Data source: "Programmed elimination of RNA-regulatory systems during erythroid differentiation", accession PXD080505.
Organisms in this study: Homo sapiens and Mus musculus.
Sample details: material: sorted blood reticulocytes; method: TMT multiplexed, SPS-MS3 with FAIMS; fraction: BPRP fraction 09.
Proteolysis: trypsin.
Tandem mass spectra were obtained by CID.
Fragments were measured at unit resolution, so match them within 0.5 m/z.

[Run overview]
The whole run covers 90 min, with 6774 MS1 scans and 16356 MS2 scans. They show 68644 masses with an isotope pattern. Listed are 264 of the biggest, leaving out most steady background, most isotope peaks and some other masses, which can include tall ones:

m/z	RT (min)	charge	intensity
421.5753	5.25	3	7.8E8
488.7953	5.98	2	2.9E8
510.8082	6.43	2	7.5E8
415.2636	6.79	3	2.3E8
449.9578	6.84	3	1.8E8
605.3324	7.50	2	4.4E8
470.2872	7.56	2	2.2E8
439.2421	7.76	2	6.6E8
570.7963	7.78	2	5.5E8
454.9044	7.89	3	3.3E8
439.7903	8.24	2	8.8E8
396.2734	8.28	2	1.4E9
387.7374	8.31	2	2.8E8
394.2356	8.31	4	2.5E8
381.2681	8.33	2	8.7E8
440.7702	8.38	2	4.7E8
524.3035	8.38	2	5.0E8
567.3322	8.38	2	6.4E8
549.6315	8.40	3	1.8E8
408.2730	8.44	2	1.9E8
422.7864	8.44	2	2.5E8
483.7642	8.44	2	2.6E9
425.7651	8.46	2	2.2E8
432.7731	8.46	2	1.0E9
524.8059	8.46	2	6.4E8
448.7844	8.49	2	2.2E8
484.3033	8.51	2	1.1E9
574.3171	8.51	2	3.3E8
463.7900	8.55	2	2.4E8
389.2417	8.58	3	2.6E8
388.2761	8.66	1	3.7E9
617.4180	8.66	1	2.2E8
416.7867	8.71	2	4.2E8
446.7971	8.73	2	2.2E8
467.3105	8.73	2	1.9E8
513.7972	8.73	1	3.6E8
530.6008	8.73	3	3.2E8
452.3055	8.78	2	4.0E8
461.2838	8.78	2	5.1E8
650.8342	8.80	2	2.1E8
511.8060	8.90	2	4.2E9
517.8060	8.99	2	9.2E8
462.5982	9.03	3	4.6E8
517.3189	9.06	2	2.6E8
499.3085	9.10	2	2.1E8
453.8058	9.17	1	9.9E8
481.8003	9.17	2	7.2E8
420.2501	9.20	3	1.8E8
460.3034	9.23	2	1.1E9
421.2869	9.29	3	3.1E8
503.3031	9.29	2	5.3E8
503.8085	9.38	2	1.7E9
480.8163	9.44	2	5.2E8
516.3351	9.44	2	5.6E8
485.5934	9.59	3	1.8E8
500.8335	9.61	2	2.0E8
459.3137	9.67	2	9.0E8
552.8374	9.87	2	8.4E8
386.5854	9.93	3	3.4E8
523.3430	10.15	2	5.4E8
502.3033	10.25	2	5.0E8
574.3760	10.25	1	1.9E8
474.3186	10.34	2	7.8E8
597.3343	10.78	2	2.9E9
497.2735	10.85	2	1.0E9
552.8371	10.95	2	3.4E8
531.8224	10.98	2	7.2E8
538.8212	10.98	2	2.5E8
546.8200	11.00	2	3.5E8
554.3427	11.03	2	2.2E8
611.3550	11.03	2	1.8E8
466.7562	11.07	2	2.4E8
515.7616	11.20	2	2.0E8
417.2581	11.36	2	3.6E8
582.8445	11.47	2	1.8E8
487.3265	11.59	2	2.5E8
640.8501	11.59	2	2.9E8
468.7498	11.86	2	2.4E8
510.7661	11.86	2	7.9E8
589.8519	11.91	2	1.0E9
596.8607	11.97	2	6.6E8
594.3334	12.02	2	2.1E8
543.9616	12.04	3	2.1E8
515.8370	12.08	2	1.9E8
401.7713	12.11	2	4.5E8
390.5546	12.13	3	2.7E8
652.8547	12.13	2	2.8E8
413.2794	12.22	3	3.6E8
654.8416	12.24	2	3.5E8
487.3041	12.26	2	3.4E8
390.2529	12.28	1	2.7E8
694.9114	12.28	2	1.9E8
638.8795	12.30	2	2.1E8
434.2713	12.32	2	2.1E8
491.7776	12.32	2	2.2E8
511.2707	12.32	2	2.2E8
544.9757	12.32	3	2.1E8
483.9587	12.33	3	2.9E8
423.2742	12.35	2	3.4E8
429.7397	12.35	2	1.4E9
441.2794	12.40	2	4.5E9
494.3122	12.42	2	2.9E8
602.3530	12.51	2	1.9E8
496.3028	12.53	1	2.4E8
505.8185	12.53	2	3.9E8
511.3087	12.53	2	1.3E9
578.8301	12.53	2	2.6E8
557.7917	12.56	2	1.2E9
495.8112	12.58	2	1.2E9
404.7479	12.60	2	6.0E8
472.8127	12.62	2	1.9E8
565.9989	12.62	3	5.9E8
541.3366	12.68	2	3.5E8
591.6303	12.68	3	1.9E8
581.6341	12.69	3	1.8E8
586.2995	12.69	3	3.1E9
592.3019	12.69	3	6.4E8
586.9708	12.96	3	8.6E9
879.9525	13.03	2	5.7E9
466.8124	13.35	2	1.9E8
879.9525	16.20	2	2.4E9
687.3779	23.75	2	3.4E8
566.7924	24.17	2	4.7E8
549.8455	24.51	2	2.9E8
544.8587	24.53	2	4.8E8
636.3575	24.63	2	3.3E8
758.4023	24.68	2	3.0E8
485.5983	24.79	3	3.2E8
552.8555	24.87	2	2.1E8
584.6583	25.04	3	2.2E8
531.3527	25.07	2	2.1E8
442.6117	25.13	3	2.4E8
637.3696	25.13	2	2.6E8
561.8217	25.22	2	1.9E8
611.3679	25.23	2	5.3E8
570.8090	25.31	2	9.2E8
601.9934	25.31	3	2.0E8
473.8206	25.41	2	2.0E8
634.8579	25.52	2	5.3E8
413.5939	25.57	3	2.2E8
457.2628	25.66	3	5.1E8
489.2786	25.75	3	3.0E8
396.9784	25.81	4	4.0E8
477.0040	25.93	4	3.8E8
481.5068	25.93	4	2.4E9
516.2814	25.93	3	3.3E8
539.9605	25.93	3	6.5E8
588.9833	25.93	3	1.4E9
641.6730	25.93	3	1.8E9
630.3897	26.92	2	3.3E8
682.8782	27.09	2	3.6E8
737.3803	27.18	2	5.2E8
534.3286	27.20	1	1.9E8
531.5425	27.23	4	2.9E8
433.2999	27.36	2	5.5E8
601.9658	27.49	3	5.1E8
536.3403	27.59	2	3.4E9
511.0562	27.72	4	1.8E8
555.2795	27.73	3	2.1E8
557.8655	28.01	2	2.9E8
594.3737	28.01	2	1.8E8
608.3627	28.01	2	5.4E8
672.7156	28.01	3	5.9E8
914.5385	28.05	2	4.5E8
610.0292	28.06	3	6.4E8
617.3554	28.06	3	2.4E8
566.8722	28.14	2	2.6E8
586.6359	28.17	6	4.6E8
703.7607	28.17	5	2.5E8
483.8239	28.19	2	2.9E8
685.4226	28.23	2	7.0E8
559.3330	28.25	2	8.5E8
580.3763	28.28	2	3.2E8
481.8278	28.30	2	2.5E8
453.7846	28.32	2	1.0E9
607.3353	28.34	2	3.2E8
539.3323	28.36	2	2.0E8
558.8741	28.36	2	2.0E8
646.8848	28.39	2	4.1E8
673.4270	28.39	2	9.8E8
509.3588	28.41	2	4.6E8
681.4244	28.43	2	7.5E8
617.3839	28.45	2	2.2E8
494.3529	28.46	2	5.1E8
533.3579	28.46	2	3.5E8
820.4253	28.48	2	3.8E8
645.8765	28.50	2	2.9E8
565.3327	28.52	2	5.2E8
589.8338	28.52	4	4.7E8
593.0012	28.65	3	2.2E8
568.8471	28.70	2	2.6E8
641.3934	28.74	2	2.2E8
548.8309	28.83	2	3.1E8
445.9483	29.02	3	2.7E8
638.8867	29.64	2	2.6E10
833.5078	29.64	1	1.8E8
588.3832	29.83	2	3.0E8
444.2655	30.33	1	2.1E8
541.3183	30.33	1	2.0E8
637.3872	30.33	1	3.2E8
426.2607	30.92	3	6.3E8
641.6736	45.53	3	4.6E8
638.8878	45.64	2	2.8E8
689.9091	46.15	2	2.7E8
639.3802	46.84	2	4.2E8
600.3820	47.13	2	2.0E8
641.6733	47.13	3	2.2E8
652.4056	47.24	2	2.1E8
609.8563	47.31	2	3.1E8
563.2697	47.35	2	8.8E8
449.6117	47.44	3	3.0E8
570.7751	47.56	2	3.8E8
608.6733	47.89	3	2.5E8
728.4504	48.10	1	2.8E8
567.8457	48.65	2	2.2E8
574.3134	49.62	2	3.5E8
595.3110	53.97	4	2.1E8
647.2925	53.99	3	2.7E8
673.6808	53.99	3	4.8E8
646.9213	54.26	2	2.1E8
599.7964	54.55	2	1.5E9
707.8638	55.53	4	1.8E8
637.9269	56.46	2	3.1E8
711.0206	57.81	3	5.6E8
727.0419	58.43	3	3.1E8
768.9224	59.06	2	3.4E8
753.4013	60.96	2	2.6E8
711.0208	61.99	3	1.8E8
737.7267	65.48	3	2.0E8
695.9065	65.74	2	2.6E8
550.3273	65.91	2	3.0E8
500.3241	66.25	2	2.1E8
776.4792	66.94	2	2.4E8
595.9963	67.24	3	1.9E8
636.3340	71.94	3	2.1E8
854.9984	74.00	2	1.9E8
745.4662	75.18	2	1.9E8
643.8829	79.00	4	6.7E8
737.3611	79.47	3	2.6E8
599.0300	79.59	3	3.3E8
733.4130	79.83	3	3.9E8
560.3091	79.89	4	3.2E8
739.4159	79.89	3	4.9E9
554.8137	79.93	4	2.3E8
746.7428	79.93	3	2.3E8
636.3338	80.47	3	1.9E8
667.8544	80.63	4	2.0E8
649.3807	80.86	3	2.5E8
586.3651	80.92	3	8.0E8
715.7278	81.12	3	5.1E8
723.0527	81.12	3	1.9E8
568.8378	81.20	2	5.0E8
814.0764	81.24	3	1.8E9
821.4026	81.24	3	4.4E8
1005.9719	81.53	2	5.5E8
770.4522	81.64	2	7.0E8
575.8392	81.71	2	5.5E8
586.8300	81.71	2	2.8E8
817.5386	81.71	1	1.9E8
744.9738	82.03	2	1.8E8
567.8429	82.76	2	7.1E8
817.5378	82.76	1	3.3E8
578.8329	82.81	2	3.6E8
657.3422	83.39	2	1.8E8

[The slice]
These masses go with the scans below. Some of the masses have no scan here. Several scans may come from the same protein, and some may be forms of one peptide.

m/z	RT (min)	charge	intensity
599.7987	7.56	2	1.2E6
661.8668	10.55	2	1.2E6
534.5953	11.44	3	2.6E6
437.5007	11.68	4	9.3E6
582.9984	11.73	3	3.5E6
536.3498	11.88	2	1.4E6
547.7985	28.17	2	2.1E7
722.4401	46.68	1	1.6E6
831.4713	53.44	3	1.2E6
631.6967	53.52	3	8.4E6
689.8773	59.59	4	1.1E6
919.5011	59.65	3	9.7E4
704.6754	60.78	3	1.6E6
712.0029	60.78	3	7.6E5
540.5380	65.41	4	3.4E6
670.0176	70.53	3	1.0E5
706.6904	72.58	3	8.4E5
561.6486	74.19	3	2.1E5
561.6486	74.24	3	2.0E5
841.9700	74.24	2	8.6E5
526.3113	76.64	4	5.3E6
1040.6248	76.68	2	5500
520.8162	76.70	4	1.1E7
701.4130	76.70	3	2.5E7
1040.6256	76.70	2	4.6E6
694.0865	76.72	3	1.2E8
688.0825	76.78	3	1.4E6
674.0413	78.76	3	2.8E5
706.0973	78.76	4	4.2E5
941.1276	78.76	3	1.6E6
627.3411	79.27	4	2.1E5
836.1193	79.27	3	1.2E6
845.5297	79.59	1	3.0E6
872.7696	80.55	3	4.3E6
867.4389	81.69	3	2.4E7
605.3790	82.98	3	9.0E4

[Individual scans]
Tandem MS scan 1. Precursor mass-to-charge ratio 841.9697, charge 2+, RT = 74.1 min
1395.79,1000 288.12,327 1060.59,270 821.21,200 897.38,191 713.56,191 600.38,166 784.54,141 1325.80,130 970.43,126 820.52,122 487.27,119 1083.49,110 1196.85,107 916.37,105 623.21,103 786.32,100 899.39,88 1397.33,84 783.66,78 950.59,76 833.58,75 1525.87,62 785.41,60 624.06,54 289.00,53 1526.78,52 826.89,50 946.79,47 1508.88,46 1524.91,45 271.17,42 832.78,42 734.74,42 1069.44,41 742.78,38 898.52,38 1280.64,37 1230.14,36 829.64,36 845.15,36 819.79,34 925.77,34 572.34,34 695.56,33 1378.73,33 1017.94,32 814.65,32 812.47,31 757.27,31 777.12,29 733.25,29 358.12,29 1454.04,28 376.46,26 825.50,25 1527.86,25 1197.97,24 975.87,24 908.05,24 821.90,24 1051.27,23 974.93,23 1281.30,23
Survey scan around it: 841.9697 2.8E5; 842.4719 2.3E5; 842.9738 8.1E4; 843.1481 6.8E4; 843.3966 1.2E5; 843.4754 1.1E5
Labelled peaks:
m/z 288.12: y2 +IR
m/z 623.21: y5 +GYD
m/z 786.32: y6 +Y
m/z 899.39: y7 +L
m/z 970.43: y8 +A
m/z 1083.49: y9 +I
m/z 1196.85: y10 +L
m/z 1325.80: y11 +E
m/z 358.12: b1 +[TMT6plex]-Q
m/z 487.27: b2 +E
m/z 600.38: b3 +L
m/z 713.56: b4 +I
m/z 784.54: b5 +A
m/z 897.38: b6 +L
m/z 1060.59: b7 +Y
m/z 1280.64: b9 +GY
m/z 1395.79: b10 +D
m/z 1508.88: b11 +I
m/z 271.17: y2-NH3
m/z 695.56: b4-H2O
m/z 1378.73: b10-NH3
m/z 572.34: a3
m/z 624.06: y5 isotope
m/z 785.41: b5 isotope
m/z 898.52: b6 isotope
m/z 1197.97: y10 isotope
Proposed peptide: [TMT6plex]-QELIALYGYDIR
Confidence: high, 99%
From: Protein CASC3 (Casc3, Q8K3W3)

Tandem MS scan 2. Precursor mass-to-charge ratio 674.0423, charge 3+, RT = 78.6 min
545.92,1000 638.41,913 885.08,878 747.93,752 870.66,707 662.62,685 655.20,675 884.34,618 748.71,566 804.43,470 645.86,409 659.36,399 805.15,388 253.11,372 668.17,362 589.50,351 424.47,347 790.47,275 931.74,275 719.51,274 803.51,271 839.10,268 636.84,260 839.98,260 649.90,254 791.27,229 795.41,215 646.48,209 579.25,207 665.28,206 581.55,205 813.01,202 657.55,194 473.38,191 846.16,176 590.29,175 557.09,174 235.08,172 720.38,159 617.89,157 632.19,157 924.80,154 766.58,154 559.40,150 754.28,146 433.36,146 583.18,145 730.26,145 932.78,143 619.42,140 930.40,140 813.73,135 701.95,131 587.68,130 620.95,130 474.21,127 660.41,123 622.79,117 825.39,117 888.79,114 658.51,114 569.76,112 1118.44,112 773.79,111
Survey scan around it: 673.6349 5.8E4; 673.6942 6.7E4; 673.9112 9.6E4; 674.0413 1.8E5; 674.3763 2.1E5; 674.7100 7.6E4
Labelled peaks:
m/z 253.11: y2 +PH
m/z 583.18: y5 +GLC[Carbamidomethyl]
m/z 730.26: y6 +F
m/z 930.40: y8 +SI
m/z 424.47: b3²⁺ +[TMT6plex]-K[TMT6plex]FI
m/z 545.92: b5²⁺ +QD
m/z 589.50: b6²⁺ +S
m/z 645.86: b7²⁺ +I
m/z 719.51: b8²⁺ +F
m/z 747.93: b9²⁺ +G
m/z 804.43: b10²⁺ +L
m/z 884.34: b11²⁺ +C[Carbamidomethyl]
m/z 235.08: y2-H2O
m/z 559.40: a1
m/z 668.17: parent-H2O³⁺
Proposed peptide: [TMT6plex]-K[TMT6plex]FIQDSIFGLC[Carbamidomethyl]PH
Confidence: high, 99%
From: Protein disulfide-isomerase A3 (Pdia3, P27773)

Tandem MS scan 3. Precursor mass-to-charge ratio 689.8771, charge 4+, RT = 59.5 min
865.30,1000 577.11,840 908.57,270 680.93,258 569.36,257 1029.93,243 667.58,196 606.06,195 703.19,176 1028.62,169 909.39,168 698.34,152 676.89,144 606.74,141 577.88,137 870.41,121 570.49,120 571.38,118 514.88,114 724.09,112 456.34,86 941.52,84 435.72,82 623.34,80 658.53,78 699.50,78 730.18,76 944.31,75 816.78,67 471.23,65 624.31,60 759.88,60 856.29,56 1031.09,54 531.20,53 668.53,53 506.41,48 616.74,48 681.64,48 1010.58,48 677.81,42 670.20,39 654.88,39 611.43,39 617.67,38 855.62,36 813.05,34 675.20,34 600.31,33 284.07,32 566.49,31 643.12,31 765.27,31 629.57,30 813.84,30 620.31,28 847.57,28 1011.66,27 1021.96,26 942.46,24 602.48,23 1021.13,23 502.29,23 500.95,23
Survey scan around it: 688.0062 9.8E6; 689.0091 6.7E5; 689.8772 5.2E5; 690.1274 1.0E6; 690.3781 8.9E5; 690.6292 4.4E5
Labelled peaks:
m/z 765.27: y7
m/z 667.58: y13²⁺
m/z 865.30: y17²⁺
m/z 577.11: y17³⁺
m/z 908.57: y18²⁺ +S
m/z 606.06: y18³⁺
m/z 1029.93: y21²⁺ +N[Deamidated]GA
m/z 456.34: b2 +[TMT6plex]-LL
m/z 569.36: b3 +L
m/z 698.34: b4 +E
m/z 870.41: b6 +N[Deamidated]G
m/z 435.72: b6²⁺
m/z 941.52: b7 +A
m/z 1028.62: b8 +S
m/z 514.88: b8²⁺
m/z 676.89: b11²⁺ +PNL
m/z 1010.58: b8-H2O
m/z 703.19: y14²⁺ or b12-H2O²⁺
m/z 570.49: b3 isotope
m/z 699.50: b4 isotope
m/z 942.46: b7 isotope
m/z 1011.66: b8-H2O isotope
Proposed peptide: [TMT6plex]-LLLEN[Deamidated]GASPNLATTAGHTPLHTAAR
Confidence: fairly high, 90%
From: Ankyrin-1 (Ank1, Q02357)

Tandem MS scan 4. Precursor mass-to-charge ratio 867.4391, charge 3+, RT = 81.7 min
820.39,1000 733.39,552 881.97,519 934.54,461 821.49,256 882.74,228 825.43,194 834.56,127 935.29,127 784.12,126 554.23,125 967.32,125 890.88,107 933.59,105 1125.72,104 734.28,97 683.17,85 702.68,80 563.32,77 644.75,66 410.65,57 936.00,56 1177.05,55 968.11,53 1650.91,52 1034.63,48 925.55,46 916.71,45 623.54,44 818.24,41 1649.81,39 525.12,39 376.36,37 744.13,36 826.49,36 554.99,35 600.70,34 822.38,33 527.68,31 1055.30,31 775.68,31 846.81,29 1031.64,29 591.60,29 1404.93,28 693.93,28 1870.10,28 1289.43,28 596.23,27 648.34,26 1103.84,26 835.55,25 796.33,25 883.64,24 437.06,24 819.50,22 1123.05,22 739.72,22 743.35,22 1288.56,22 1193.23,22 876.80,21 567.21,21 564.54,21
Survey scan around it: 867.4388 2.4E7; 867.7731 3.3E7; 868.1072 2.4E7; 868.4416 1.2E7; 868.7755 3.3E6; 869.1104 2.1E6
Labelled peaks:
m/z 376.36: y1 +K[TMT6plex]
m/z 733.39: y4 +PME
m/z 933.59: y6 +IS
m/z 1034.63: y7 +T
m/z 967.32: b7
m/z 1125.72: b9 +SA
m/z 563.32: b9²⁺
m/z 1288.56: b10 +Y
m/z 644.75: b10²⁺
m/z 784.12: b12²⁺ +DY
m/z 834.56: b13²⁺ +T
m/z 934.54: b15²⁺ +IS
m/z 554.23: b9-H2O²⁺
m/z 1649.81: b13-H2O
m/z 825.43: b13-H2O²⁺
m/z 925.55: b15-H2O²⁺
m/z 820.39: y5 or b6
m/z 881.97: b14-H2O²⁺ or y13-H2O²⁺
m/z 890.88: y13²⁺ or b14²⁺
m/z 734.28: y4 isotope
Proposed peptide: [TMT6plex]-AAGYDLFSAYDYTISPMEK[TMT6plex]
Confidence: high, 99%
From: Deoxyuridine 5'-triphosphate nucleotidohydrolase (Dut, Q9CQ43)

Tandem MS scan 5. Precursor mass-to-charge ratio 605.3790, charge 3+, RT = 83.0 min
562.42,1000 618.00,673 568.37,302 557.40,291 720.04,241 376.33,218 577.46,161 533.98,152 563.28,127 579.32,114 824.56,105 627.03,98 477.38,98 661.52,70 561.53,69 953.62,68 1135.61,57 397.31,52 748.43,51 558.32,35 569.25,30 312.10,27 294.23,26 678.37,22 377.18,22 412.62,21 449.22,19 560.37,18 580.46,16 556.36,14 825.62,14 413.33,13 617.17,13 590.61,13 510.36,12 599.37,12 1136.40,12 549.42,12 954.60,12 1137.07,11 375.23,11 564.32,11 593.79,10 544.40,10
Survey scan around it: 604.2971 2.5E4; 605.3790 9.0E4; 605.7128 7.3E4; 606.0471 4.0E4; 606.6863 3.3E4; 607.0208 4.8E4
Labelled peaks:
m/z 376.33: y1 +K[TMT6plex]
m/z 562.42: y2 +W
m/z 661.52: y3 +V
m/z 748.43: y4 +S
m/z 557.40: b3 +[TMT6plex]-TLI
m/z 824.56: b6 +PGI
m/z 953.62: b7 +E
m/z 477.38: b7²⁺
m/z 533.98: b8²⁺ +L
m/z 577.46: b9²⁺ +S
m/z 627.03: b10²⁺ +V
m/z 720.04: b11²⁺ +W
m/z 568.37: b9-H2O²⁺
m/z 618.00: b10-H2O²⁺
m/z 377.18: y1 isotope
m/z 558.32: b3 isotope
m/z 563.28: y2 isotope
m/z 825.62: b6 isotope
m/z 954.60: b7 isotope
Proposed peptide: [TMT6plex]-TLIPGIELSVWK[TMT6plex]
Confidence: high, 99%
From: Protein mono-ADP-ribosyltransferase PARP9 (Parp9, Q8CAS9)

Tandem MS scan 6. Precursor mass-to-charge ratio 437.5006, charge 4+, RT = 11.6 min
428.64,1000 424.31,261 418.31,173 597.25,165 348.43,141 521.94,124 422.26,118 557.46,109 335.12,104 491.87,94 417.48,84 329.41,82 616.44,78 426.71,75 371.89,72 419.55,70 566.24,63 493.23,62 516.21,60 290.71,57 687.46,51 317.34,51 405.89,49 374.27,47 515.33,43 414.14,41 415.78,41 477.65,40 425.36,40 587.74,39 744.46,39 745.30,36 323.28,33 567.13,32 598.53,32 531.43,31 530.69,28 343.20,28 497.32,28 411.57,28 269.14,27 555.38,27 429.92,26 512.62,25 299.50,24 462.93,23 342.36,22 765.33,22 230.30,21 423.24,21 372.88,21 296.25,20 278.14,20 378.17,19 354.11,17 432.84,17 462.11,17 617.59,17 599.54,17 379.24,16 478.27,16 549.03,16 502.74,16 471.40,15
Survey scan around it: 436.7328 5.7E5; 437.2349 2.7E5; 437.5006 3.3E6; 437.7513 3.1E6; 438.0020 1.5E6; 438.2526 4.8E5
Labelled peaks:
m/z 418.31: y4
m/z 555.38: y5 +H
m/z 343.20: b1 +[TMT6plex]-L
m/z 515.33: b3 +AT
m/z 616.44: b4 +T
m/z 687.46: b5 +A
m/z 744.46: b6 +G
m/z 491.87: b8²⁺ +HT
m/z 597.25: b10²⁺ +PL
m/z 521.94: y10-H2O²⁺
m/z 557.46: y11-H2O²⁺
m/z 617.59: b4 isotope
Proposed peptide: [TMT6plex]-LATTAGHTPLHTAAR
Confidence: high, 99%
From: Ankyrin-1 (Ank1, Q02357)

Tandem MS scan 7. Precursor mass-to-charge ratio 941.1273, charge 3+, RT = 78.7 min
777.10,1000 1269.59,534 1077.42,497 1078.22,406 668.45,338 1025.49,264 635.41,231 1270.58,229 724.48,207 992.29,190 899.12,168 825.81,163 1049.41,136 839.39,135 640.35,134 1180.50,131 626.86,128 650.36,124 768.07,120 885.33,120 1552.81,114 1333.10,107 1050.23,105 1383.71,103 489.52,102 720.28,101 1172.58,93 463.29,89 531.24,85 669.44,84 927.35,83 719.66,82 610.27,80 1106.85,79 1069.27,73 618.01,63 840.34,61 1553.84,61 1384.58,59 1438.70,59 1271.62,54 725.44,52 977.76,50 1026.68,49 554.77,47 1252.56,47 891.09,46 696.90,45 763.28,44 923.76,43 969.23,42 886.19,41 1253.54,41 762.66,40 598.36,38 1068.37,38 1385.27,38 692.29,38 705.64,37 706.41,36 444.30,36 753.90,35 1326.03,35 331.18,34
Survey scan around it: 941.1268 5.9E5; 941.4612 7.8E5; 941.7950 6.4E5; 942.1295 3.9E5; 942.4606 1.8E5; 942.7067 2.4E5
Labelled peaks:
m/z 463.29: y2 +SK[TMT6plex]
m/z 610.27: y3 +F
m/z 724.48: y4 +N
m/z 839.39: y5 +D
m/z 1025.49: y7 +GE
m/z 1172.58: y8 +F
m/z 1269.59: y9 +P
m/z 635.41: y9²⁺
m/z 1383.71: y10 +N
m/z 692.29: y10²⁺
m/z 1077.42: y17²⁺
m/z 331.18: b1 +[TMT6plex]-T
m/z 444.30: b2 +I
m/z 531.24: b3 +S
m/z 668.45: b4 +H
m/z 489.52: b7²⁺ +PPD
m/z 554.77: b8²⁺ +M
m/z 598.36: b9²⁺ +S
m/z 626.86: b10²⁺ +G
m/z 1438.70: b11 +W
m/z 720.28: b11²⁺
m/z 1552.81: b12 +N
m/z 777.10: b12²⁺
m/z 899.12: b14²⁺ +PF
m/z 927.35: b15²⁺ +G
m/z 992.29: b16²⁺ +E
m/z 1049.41: b17²⁺ +D
m/z 650.36: b4-H2O
m/z 618.01: b10-H2O²⁺
m/z 768.07: b12-H2O²⁺
m/z 640.35: a4
m/z 1180.50: b19²⁺ or y19-H2O²⁺
m/z 669.44: b4 isotope
m/z 725.44: y4 isotope
m/z 840.34: y5 isotope
m/z 1026.68: y7 isotope
m/z 1270.58: y9 isotope
m/z 1384.58: y10 isotope
m/z 1553.84: b12 isotope
Proposed peptide: [TMT6plex]-TISHPPDMSGWNPFGEDNFSK[TMT6plex]
Confidence: high, 99%
From: BMP-2-inducible protein kinase (Bmp2k, Q91Z96)

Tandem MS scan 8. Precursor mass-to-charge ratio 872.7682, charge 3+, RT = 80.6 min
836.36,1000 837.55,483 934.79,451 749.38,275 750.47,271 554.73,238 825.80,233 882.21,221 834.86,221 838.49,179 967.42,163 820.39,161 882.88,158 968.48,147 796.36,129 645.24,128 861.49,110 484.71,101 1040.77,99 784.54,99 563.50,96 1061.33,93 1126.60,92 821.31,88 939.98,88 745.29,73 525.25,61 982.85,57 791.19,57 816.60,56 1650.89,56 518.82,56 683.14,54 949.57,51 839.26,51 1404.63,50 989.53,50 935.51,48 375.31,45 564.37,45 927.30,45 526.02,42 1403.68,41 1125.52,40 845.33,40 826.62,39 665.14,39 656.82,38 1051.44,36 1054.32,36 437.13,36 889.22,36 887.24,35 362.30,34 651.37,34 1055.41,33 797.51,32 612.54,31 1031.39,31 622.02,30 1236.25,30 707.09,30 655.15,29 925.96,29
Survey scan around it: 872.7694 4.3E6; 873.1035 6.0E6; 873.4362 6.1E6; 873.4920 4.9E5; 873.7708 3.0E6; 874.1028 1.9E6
Compared with scan 4, the neutral mass is about 15.99 Da heavier. Recurring here: scan 4's b7, b9, b9²⁺, b10²⁺, b13²⁺ and b15²⁺. Moved by the same mass: scan 4's y4 to 749.38.
Labelled peaks:
m/z 749.38: y4
m/z 375.31: y4²⁺
m/z 836.36: y5 +S
m/z 820.39: b6
m/z 967.42: b7 +F
m/z 1054.32: b8 +S
m/z 1125.52: b9 +A
m/z 563.50: b9²⁺
m/z 645.24: b10²⁺ +Y
m/z 1403.68: b11 +D
m/z 834.86: b13²⁺ +YT
m/z 934.79: b15²⁺ +IS
m/z 982.85: b16²⁺ +P
m/z 882.21: b14-H2O²⁺
m/z 554.73: b9-H2O²⁺ or b9-NH3²⁺
m/z 821.31: b6 isotope
m/z 837.55: y5 isotope
Proposed peptide: [TMT6plex]-AAGYDLFSAYDYTISPM[Oxidation]EK[TMT6plex]
Confidence: high, 99%
From: Deoxyuridine 5'-triphosphate nucleotidohydrolase (Dut, Q9CQ43)

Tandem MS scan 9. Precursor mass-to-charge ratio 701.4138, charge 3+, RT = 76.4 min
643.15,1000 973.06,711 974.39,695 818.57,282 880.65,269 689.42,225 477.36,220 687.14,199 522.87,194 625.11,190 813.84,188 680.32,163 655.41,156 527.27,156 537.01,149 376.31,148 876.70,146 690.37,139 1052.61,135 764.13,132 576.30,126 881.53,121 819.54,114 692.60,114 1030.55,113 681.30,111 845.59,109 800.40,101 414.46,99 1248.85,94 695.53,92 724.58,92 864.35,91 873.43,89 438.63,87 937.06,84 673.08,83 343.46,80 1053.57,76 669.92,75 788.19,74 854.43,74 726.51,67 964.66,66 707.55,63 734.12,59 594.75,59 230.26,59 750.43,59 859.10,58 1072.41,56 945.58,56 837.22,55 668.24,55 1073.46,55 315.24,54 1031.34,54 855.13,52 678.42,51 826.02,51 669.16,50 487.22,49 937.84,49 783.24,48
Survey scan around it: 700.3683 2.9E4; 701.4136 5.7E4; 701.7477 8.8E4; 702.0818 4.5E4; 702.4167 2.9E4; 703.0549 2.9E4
Labelled peaks:
m/z 376.31: y1 +K[TMT6plex]
m/z 477.36: y2 +T
m/z 818.57: y5 +ELV
m/z 1052.61: y7 +PD[Cation:Na]
m/z 1248.85: y9 +PV
m/z 625.11: y9²⁺
m/z 724.58: y11²⁺ +AQ
m/z 880.65: y14²⁺ +ALQ
m/z 655.41: b4
m/z 726.51: b5 +A
m/z 854.43: b6 +Q
m/z 643.15: b10²⁺
m/z 707.55: b11²⁺ +E
m/z 764.13: b12²⁺ +L
m/z 813.84: b13²⁺ +V
m/z 864.35: b14²⁺ +T
m/z 855.13: b14-H2O²⁺
m/z 315.24: a1
m/z 527.27: y7²⁺ or b3
m/z 576.30: y3 or y8²⁺
m/z 695.53: parent-H2O³⁺
m/z 819.54: y5 isotope
m/z 1053.57: y7 isotope
Proposed peptide: [TMT6plex]-LALQAQPVPDELVTK[TMT6plex], carrying a sodium ion in place of a proton (+21.982 Da) at an undetermined site
Confidence: fairly high, 90%
From: Ankyrin-1 (Ank1, Q02357)

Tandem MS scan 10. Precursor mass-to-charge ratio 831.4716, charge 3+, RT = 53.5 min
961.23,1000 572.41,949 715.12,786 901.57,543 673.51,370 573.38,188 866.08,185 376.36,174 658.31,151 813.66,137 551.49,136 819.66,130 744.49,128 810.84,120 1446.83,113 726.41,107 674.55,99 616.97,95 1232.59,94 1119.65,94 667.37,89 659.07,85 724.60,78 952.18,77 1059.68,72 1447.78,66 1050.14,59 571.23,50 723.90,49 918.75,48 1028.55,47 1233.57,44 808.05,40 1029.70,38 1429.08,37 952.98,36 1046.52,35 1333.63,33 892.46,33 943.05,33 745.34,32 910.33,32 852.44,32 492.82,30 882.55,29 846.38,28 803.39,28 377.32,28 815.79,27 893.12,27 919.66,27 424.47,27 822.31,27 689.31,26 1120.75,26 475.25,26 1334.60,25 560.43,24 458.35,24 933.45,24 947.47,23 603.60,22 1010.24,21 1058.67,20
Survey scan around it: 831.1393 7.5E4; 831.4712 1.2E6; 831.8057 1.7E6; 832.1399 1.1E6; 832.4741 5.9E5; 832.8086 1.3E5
Labelled peaks:
m/z 376.36: y1 +K[TMT6plex]
m/z 475.25: y2 +V
m/z 572.41: y3 +P
m/z 673.51: y4 +T
m/z 744.49: y5 +A
m/z 1046.52: y8 +QSS
m/z 846.38: b7
m/z 933.45: b8 +S
m/z 1119.65: b10 +SV
m/z 560.43: b10²⁺
m/z 1232.59: b11 +L
m/z 616.97: b11²⁺
m/z 1333.63: b12 +T
m/z 667.37: b12²⁺
m/z 1446.83: b13 +I
m/z 723.90: b13²⁺
m/z 961.23: b18²⁺
m/z 458.35: y2-NH3
m/z 726.41: y5-H2O
m/z 1028.55: y8-H2O
m/z 551.49: b10-H2O²⁺
m/z 658.31: b12-H2O²⁺
m/z 715.12: b13-H2O²⁺
m/z 952.18: b18-H2O²⁺
m/z 1050.14: b20-H2O²⁺
m/z 377.32: y1 isotope
m/z 573.38: y3 isotope
m/z 674.55: y4 isotope
m/z 1120.75: b10 isotope
m/z 1233.57: b11 isotope
m/z 1334.60: b12 isotope
m/z 1447.78: b13 isotope
Proposed peptide: [TMT6plex]-ANSTAATSSVLTIQSSATPVK[TMT6plex]
Confidence: high, 99%
From: BMP-2-inducible protein kinase (Bmp2k, Q91Z96)

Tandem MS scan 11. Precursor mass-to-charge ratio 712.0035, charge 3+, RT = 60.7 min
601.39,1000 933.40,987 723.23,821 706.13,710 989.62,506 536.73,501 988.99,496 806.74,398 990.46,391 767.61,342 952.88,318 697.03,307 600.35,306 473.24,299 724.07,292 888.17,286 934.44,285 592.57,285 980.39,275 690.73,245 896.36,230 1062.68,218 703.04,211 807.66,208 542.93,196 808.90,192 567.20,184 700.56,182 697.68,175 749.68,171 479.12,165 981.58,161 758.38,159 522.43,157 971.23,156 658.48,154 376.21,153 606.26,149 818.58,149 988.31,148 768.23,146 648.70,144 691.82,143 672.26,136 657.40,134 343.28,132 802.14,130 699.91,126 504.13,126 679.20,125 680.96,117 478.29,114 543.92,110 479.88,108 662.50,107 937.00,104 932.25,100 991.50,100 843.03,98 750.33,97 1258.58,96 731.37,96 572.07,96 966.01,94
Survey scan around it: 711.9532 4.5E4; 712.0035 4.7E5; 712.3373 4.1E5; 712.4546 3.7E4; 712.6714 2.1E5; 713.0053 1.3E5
Labelled peaks: none made
Proposed peptide: unknown

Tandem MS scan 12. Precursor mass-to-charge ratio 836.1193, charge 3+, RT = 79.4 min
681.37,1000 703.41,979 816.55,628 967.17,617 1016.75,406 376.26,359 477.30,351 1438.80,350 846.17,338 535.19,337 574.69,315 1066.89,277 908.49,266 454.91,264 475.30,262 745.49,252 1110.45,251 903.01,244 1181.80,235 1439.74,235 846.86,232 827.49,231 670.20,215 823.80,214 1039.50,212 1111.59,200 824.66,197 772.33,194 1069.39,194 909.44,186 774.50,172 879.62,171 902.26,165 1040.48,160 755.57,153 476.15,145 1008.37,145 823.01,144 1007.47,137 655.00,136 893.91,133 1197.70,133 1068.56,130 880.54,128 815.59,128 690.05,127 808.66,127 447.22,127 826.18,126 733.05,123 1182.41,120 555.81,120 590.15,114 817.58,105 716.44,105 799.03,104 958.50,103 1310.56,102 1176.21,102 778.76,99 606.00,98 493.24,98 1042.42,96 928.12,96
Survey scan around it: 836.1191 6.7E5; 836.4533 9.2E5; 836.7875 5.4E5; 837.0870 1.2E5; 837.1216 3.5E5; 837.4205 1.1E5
Labelled peaks:
m/z 376.26: y1 +K[TMT6plex]
m/z 475.30: y2 +V
m/z 703.41: y4 +EV
m/z 816.55: y5 +L
m/z 477.30: y6²⁺ +H
m/z 1068.56: y7 +N[Deamidated]
m/z 1197.70: y8 +E
m/z 745.49: b5
m/z 908.49: b6 +Y
m/z 1039.50: b7 +M
m/z 1438.80: b11
m/z 846.17: b13²⁺ +N[Deamidated]H
m/z 967.17: b15²⁺ +LE
m/z 1016.75: b16²⁺ +V
m/z 690.05: y10-H2O²⁺
m/z 1007.47: b16-H2O²⁺
m/z 535.19: b3 or y7²⁺
m/z 1110.45: y17²⁺ or b8
m/z 817.58: y5 isotope
m/z 909.44: b6 isotope
m/z 1040.48: b7 isotope
m/z 1439.74: b11 isotope
Proposed peptide: [TMT6plex]-GFTPLYMAAQEN[Deamidated]HLEVVK[TMT6plex]
Confidence: fairly high, 95%
From: Ankyrin-1 (Ank1, Q02357) (or a close relative)

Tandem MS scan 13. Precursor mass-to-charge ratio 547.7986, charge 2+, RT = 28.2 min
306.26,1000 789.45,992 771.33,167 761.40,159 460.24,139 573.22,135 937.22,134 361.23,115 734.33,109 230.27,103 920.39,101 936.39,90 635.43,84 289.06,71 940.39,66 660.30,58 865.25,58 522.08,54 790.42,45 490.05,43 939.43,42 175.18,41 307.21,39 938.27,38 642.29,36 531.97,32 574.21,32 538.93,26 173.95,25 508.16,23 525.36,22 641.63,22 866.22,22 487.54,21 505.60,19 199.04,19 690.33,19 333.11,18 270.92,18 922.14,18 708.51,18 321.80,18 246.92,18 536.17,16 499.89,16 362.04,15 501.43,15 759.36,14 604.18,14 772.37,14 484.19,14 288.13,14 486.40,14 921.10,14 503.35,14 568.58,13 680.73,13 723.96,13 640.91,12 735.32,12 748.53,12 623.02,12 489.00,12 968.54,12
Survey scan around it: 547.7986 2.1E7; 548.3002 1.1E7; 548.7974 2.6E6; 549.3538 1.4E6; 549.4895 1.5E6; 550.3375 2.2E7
Labelled peaks:
m/z 175.18: y1 +R
m/z 306.26: y2 +M
m/z 522.08: y4 +SE
m/z 635.43: y5 +L
m/z 734.33: y6 +V
m/z 361.23: b1 +[TMT6plex]-M
m/z 460.24: b2 +V
m/z 573.22: b3 +L
m/z 660.30: b4 +S
m/z 789.45: b5 +E
m/z 920.39: b6 +M
m/z 289.06: y2-NH3
m/z 642.29: b4-H2O
m/z 771.33: b5-H2O
m/z 761.40: a5
m/z 538.93: parent-H2O²⁺
m/z 362.04: b1 isotope
m/z 574.21: b3 isotope
m/z 735.32: y6 isotope
m/z 772.37: b5-H2O isotope
m/z 790.42: b5 isotope
Proposed peptide: [TMT6plex]-MVLSEMR
Confidence: high, 99%
From: Erythroid membrane-associated protein (Ermap, Q9JLN5)

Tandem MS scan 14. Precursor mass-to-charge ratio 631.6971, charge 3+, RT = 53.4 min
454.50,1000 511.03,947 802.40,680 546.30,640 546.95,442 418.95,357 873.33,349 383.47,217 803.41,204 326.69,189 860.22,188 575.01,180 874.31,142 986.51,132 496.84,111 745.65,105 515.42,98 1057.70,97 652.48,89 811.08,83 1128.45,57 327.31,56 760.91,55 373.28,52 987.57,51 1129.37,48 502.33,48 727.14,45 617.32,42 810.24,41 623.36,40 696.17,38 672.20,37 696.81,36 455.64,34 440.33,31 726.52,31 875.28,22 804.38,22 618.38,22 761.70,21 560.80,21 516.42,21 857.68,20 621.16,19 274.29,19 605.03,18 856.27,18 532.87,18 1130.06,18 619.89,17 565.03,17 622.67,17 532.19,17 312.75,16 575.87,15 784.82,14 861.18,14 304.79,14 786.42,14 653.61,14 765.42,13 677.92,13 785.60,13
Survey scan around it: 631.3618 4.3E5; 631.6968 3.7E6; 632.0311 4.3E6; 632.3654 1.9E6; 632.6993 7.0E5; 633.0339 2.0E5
Labelled peaks:
m/z 373.28: y3 +VVR
m/z 502.33: y4 +E
m/z 617.32: y5 +D
m/z 745.65: y6 +Q
m/z 802.40: y7 +G
m/z 873.33: y8 +A
m/z 986.51: y9 +L
m/z 1057.70: y10 +A
m/z 1128.45: y11 +A
m/z 515.42: b3 +[TMT6plex]-TAL
m/z 652.48: b4 +H
m/z 326.69: b4²⁺
m/z 383.47: b5²⁺ +I
m/z 418.95: b6²⁺ +A
m/z 454.50: b7²⁺ +A
m/z 511.03: b8²⁺ +L
m/z 546.30: b9²⁺ +A
m/z 575.01: b10²⁺ +G
m/z 760.91: b13²⁺ +QDE
m/z 860.22: b15²⁺ +VV
m/z 516.42: b3 isotope
m/z 618.38: y5 isotope
m/z 653.61: b4 isotope
m/z 803.41: y7 isotope
m/z 874.31: y8 isotope
m/z 987.57: y9 isotope
m/z 1129.37: y11 isotope
Proposed peptide: [TMT6plex]-TALHIAALAGQDEVVR
Confidence: high, 99%
From: Ankyrin-1 (Ank1, Q02357)

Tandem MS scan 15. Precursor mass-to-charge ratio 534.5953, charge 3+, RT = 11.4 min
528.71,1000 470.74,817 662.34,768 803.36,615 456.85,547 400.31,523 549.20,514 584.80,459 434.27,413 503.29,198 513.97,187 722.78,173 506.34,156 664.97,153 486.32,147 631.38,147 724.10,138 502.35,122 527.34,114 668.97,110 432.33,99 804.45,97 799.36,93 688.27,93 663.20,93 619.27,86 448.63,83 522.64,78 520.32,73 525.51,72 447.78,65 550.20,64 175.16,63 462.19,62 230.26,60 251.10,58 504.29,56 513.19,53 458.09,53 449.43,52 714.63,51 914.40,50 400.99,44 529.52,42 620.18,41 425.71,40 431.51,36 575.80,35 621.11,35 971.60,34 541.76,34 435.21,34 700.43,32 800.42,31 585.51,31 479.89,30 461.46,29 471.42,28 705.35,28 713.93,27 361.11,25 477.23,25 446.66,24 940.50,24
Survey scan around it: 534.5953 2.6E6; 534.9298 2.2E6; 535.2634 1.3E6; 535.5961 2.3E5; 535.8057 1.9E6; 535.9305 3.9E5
Labelled peaks:
m/z 175.16: y1 +R
m/z 434.27: y3 +C[Carbamidomethyl]V
m/z 549.20: y4 +D
m/z 662.34: y5 +L
m/z 799.36: y6 +H
m/z 400.31: y6²⁺
m/z 914.40: y7 +D
m/z 486.32: y8²⁺ +G
m/z 432.33: b2 +[TMT6plex]-MA
m/z 503.29: b3 +A
m/z 631.38: b4 +Q
m/z 688.27: b5 +G
m/z 803.36: b6 +D
m/z 940.50: b7 +H
m/z 470.74: b7²⁺
m/z 527.34: b8²⁺ +L
m/z 584.80: b9²⁺ +D
m/z 664.97: b10²⁺ +C[Carbamidomethyl]
m/z 528.71: parent-H2O³⁺
m/z 435.21: y3 isotope
m/z 504.29: b3 isotope
m/z 663.20: y5 isotope
m/z 800.42: y6 isotope
m/z 804.45: b6 isotope
Proposed peptide: [TMT6plex]-MAAQGDHLDC[Carbamidomethyl]VR
Confidence: high, 99%
From: Ankyrin-1 (Ank1, Q02357)

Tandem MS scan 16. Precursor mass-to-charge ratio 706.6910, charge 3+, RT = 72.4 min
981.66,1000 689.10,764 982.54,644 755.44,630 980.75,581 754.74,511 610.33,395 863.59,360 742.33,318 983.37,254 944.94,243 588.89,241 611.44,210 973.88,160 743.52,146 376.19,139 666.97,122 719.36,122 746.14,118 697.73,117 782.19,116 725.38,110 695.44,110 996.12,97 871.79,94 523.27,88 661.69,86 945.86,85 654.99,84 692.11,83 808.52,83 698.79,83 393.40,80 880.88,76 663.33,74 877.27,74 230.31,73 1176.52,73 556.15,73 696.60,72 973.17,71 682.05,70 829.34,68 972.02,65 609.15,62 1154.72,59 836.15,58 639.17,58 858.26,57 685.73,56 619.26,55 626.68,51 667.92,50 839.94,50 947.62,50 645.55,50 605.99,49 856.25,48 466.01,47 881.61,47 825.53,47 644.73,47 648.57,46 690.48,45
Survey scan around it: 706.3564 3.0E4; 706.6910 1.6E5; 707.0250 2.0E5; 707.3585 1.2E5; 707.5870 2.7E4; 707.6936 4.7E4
Labelled peaks:
m/z 376.19: y1 +K[TMT6plex]
m/z 523.27: y2 +F
m/z 610.33: y3 +S
m/z 1176.52: y8
m/z 588.89: y8²⁺
m/z 645.55: y9²⁺ +L
m/z 689.10: y10²⁺ +S
m/z 782.19: y12²⁺ +GE
m/z 863.59: y13²⁺ +Y
m/z 393.40: b1 +[TMT6plex]-Y
m/z 556.15: b2 +Y
m/z 742.33: b4 +GE
m/z 829.34: b5 +S
m/z 754.74: b11²⁺
m/z 871.79: b13²⁺ +SF
m/z 611.44: y3 isotope
m/z 743.52: b4 isotope
Proposed peptide: [TMT6plex]-YYGESLPFGQDSFK[TMT6plex] plus a sodium ion in place of a proton (+21.982 Da), site not determined
Confidence: fairly high, 90%
From: Lysosomal Pro-X carboxypeptidase (Prcp, Q7TMR0)

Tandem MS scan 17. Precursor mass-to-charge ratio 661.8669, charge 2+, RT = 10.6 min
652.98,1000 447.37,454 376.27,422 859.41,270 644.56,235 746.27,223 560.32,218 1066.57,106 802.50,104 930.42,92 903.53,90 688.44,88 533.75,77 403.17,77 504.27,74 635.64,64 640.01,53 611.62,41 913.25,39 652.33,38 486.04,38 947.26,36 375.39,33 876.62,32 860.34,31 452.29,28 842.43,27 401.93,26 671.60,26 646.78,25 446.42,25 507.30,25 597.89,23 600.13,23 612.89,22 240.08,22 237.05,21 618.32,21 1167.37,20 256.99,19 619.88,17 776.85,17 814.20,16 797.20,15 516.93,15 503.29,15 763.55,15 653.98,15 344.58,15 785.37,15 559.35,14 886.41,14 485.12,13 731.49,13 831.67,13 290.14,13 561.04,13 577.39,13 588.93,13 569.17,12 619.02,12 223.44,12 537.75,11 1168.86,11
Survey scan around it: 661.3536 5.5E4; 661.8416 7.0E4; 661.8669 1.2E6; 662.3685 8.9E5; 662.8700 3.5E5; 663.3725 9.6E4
Labelled peaks:
m/z 376.27: y1 +K[TMT6plex]
m/z 447.37: y2 +A
m/z 560.32: y3 +L
m/z 688.44: y4 +Q
m/z 802.50: y5 +N
m/z 401.93: y5²⁺
m/z 903.53: y6 +T
m/z 452.29: y6²⁺
m/z 1066.57: y7 +Y
m/z 533.75: y7²⁺
m/z 597.89: y8²⁺ +Q
m/z 240.08: b2-NH3
m/z 403.17: b3-NH3
m/z 504.27: b4-NH3
m/z 618.32: b5-NH3
m/z 746.27: b6-NH3
m/z 859.41: b7-NH3
m/z 930.42: b8-NH3
m/z 652.98: parent-H2O²⁺
m/z 860.34: b7-NH3 isotope
Proposed peptide: QQYTNQLAK[TMT6plex]
Confidence: high, 99%
From: Syntaxin-7 (Stx7, O70439)

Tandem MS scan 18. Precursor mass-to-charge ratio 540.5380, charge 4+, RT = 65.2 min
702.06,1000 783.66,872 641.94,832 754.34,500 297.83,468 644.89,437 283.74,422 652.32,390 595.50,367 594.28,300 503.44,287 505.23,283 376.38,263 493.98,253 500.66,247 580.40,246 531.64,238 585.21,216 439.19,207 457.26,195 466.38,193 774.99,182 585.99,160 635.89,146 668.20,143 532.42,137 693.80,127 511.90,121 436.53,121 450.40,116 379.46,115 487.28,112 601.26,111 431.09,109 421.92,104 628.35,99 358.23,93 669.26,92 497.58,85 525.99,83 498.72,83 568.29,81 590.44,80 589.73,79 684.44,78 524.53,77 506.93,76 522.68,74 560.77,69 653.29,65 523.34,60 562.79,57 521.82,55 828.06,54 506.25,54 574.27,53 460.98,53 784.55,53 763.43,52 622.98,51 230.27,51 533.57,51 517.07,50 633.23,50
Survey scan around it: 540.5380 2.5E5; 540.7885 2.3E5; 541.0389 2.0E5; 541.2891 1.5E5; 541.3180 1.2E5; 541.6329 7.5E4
Labelled peaks: none made
Proposed peptide: no peptide assigned

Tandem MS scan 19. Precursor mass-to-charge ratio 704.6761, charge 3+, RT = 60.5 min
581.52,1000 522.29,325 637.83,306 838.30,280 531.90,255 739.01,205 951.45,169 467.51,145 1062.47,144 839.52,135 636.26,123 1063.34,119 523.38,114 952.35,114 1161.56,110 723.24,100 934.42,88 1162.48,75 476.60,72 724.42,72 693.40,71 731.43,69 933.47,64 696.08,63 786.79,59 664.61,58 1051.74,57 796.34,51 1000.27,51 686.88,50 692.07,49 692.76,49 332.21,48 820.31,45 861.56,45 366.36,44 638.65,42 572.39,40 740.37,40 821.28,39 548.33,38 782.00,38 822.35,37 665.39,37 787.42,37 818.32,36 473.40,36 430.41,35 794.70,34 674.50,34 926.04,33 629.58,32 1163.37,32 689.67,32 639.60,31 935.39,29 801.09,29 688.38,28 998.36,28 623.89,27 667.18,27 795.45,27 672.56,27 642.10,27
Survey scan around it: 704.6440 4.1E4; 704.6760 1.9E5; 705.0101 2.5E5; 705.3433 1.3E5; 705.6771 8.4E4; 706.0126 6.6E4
Labelled peaks:
m/z 522.29: y4
m/z 636.26: y5 +N
m/z 723.24: y6 +S
m/z 838.30: y7 +D
m/z 951.45: y8 +L
m/z 731.43: b4
m/z 818.32: b5 +S
m/z 933.47: b6 +D
m/z 1062.47: b7 +E
m/z 531.90: b7²⁺
m/z 1161.56: b8 +V
m/z 581.52: b8²⁺
m/z 637.83: b9²⁺ +L
m/z 739.01: b11²⁺ +DS
m/z 926.04: b14²⁺ +NPY
m/z 820.31: y7-H2O
m/z 934.42: y8-NH3
m/z 467.51: y8-H2O²⁺ or b6²⁺
m/z 523.38: y4 isotope
m/z 935.39: y8-NH3 isotope
m/z 952.35: y8 isotope
m/z 1063.34: b7 isotope
Proposed peptide: [TMT6plex]-IQEMSDEVLDSNPYSR
Confidence: high, 99%
From: Ubiquitin-like modifier-activating enzyme 5 (Uba5, Q8VE47)

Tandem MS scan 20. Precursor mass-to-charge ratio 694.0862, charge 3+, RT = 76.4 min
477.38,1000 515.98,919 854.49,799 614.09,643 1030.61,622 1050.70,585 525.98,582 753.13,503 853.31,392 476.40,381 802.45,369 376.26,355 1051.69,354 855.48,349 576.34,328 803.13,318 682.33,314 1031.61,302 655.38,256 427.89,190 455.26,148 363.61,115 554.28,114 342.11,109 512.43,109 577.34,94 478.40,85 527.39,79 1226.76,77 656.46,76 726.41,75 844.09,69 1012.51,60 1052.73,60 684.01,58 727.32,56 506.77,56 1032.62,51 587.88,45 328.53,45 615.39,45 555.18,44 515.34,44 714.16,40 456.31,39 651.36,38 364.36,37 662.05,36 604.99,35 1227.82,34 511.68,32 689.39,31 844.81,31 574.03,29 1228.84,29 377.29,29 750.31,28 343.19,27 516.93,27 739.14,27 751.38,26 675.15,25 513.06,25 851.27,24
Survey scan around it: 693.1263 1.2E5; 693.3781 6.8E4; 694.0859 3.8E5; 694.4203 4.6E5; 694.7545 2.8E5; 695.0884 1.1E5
Relative to scan 9, the neutral mass is about 21.98 Da lighter. Shared peaks include scan 9's b4, b5, b6, y1 and y2. Shifted by that mass, divided by the ion's charge: that scan's b12²⁺ to 753.13, b13²⁺ to 802.45, b14²⁺ to 853.31, y7 to 1030.61, y9 to 1226.76.
Labelled peaks:
m/z 376.26: y1 +K[TMT6plex]
m/z 477.38: y2 +T
m/z 576.34: y3 +V
m/z 689.39: y4 +L
m/z 1030.61: y7 +PDE
m/z 515.98: y7²⁺
m/z 1226.76: y9 +PV
m/z 614.09: y9²⁺
m/z 527.39: b3 +[TMT6plex]-LAL
m/z 655.38: b4 +Q
m/z 726.41: b5 +A
m/z 363.61: b5²⁺
m/z 854.49: b6 +Q
m/z 427.89: b6²⁺
m/z 476.40: b7²⁺ +P
m/z 1050.70: b8 +V
m/z 525.98: b8²⁺
m/z 753.13: b12²⁺
m/z 802.45: b13²⁺ +V
m/z 853.31: b14²⁺ +T
m/z 844.09: b14-H2O²⁺
m/z 377.29: y1 isotope
m/z 478.40: y2 isotope
m/z 577.34: y3 isotope
m/z 656.46: b4 isotope
m/z 855.48: b6 isotope
m/z 1031.61: y7 isotope
m/z 1051.69: b8 isotope
m/z 1227.82: y9 isotope
Proposed peptide: [TMT6plex]-LALQAQPVPDELVTK[TMT6plex]
Confidence: high, 99%
From: Ankyrin-1 (Ank1, Q02357)

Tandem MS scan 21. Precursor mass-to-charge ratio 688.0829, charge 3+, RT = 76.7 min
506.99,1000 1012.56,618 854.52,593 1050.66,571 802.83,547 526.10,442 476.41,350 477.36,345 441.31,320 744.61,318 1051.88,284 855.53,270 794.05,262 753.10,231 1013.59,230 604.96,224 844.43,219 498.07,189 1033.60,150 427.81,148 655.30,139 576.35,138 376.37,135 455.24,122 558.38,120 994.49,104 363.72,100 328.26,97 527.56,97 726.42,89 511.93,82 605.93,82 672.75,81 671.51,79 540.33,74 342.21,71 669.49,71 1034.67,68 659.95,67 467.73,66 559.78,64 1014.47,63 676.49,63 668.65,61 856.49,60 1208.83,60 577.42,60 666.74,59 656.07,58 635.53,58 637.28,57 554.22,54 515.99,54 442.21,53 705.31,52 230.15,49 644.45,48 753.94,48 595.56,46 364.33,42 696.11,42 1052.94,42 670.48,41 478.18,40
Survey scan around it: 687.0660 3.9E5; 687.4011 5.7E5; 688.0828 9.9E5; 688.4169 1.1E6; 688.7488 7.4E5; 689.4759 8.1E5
Labelled peaks: none made
Proposed peptide: unknown

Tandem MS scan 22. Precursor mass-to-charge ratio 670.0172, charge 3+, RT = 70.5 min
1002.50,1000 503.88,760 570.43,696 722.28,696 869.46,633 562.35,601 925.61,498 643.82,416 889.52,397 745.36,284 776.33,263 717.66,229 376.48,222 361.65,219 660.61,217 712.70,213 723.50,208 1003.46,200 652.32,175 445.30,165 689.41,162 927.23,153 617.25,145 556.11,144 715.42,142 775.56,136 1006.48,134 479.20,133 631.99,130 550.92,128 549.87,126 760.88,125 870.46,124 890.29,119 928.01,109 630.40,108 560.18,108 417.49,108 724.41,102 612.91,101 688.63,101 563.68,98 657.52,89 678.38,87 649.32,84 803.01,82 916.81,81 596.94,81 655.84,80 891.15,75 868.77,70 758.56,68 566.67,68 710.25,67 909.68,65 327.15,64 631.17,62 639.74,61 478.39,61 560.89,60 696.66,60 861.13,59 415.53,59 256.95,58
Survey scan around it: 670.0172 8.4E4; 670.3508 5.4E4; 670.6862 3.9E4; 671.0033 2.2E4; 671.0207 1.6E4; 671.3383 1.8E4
Labelled peaks:
m/z 562.35: y2 +WK[TMT6plex]
m/z 722.28: y3 +C[Carbamidomethyl]
m/z 869.46: y4 +F
m/z 1006.48: y5 +H
m/z 503.88: y5²⁺
m/z 560.18: y6²⁺ +I
m/z 617.25: y7²⁺ +L
m/z 660.61: y8²⁺ +S
m/z 479.20: y9³⁺ +D
m/z 775.56: y10²⁺ +D
m/z 689.41: b4
m/z 776.33: b5 +S
m/z 889.52: b6 +L
m/z 445.30: b6²⁺
m/z 1002.50: b7 +I
m/z 570.43: b8²⁺ +H
m/z 643.82: b9²⁺ +F
m/z 870.46: y4 isotope
m/z 1003.46: b7 isotope
Proposed peptide: [TMT6plex]-QTDDSLIHFC[Carbamidomethyl]WK[TMT6plex]
Confidence: high, 99%
From: Proteasomal ubiquitin receptor ADRM1 (Adrm1, Q9JKV1)

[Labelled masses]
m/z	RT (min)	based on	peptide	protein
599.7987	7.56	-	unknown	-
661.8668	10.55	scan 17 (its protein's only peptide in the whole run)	QQYTNQLAK[TMT6plex]	Stx7 (rests on one peptide)
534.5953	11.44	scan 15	[TMT6plex]-MAAQGDHLDC[Carbamidomethyl]VR	Ank1
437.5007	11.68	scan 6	[TMT6plex]-LATTAGHTPLHTAAR	Ank1
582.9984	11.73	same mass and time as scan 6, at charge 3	[TMT6plex]-LATTAGHTPLHTAAR	Ank1
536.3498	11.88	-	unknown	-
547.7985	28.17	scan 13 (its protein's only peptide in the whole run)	[TMT6plex]-MVLSEMR	Ermap (rests on one peptide)
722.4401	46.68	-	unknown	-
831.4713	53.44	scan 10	[TMT6plex]-ANSTAATSSVLTIQSSATPVK[TMT6plex]	Bmp2k
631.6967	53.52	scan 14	[TMT6plex]-TALHIAALAGQDEVVR	Ank1
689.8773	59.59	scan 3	[TMT6plex]-LLLEN[Deamidated]GASPNLATTAGHTPLHTAAR	Ank1
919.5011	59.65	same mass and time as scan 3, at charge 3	[TMT6plex]-LLLEN[Deamidated]GASPNLATTAGHTPLHTAAR	Ank1
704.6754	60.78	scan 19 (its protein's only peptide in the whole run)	[TMT6plex]-IQEMSDEVLDSNPYSR	Uba5 (rests on one peptide)
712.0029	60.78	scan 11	unknown	-
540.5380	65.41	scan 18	unknown	-
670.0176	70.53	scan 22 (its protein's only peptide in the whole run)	[TMT6plex]-QTDDSLIHFC[Carbamidomethyl]WK[TMT6plex]	Adrm1 (rests on one peptide)
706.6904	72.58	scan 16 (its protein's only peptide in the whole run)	[TMT6plex]-YYGESLPFGQDSFK[TMT6plex] and a sodium ion in place of a proton (+21.982 Da), position not fixed by the fragments	Prcp (rests on one peptide)
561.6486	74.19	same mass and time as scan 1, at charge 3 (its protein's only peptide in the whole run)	[TMT6plex]-QELIALYGYDIR	Casc3 (rests on one peptide)
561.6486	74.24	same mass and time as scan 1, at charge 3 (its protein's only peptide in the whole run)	[TMT6plex]-QELIALYGYDIR	Casc3 (rests on one peptide)
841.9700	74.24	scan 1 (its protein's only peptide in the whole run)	[TMT6plex]-QELIALYGYDIR	Casc3 (rests on one peptide)
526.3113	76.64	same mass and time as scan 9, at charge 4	[TMT6plex]-LALQAQPVPDELVTK[TMT6plex] plus a sodium ion in place of a proton (+21.982 Da), site not determined	Ank1
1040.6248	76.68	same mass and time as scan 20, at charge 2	[TMT6plex]-LALQAQPVPDELVTK[TMT6plex]	Ank1
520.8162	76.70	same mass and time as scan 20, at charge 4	[TMT6plex]-LALQAQPVPDELVTK[TMT6plex]	Ank1
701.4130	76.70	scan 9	[TMT6plex]-LALQAQPVPDELVTK[TMT6plex] with a sodium ion in place of a proton (+21.982 Da); the site is not settled	Ank1
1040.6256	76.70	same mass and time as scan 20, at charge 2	[TMT6plex]-LALQAQPVPDELVTK[TMT6plex]	Ank1
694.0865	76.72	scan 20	[TMT6plex]-LALQAQPVPDELVTK[TMT6plex]	Ank1
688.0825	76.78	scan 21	unknown	-
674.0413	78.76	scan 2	[TMT6plex]-K[TMT6plex]FIQDSIFGLC[Carbamidomethyl]PH	Pdia3
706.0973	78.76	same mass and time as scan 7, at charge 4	[TMT6plex]-TISHPPDMSGWNPFGEDNFSK[TMT6plex]	Bmp2k
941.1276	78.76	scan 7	[TMT6plex]-TISHPPDMSGWNPFGEDNFSK[TMT6plex]	Bmp2k
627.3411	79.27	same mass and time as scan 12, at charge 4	[TMT6plex]-GFTPLYMAAQEN[Deamidated]HLEVVK[TMT6plex]	Ank1 (or a close relative)
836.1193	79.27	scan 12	[TMT6plex]-GFTPLYMAAQEN[Deamidated]HLEVVK[TMT6plex]	Ank1 (or a close relative)
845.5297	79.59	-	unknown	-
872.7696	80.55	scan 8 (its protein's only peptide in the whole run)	[TMT6plex]-AAGYDLFSAYDYTISPM[Oxidation]EK[TMT6plex]	Dut (rests on one peptide)
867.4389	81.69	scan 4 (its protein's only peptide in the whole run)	[TMT6plex]-AAGYDLFSAYDYTISPMEK[TMT6plex]	Dut (rests on one peptide)
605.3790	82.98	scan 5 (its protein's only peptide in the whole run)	[TMT6plex]-TLIPGIELSVWK[TMT6plex]	Parp9 (rests on one peptide)

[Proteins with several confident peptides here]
- Scans 3, 6, 9, 12, 14, 15 and 20: 6 peptides of Ankyrin-1 (Ank1, Q02357). These scans cover residues 76-91, 107-124, 307-318, 484-508 and 1102-1116 of its 1862 residues. 1 of the peptides could also come from a close relative.
- Scans 7 and 10: 2 peptides of BMP-2-inducible protein kinase (Bmp2k, Q91Z96). These scans cover residues 373-393 and 601-621 of its 1138 residues.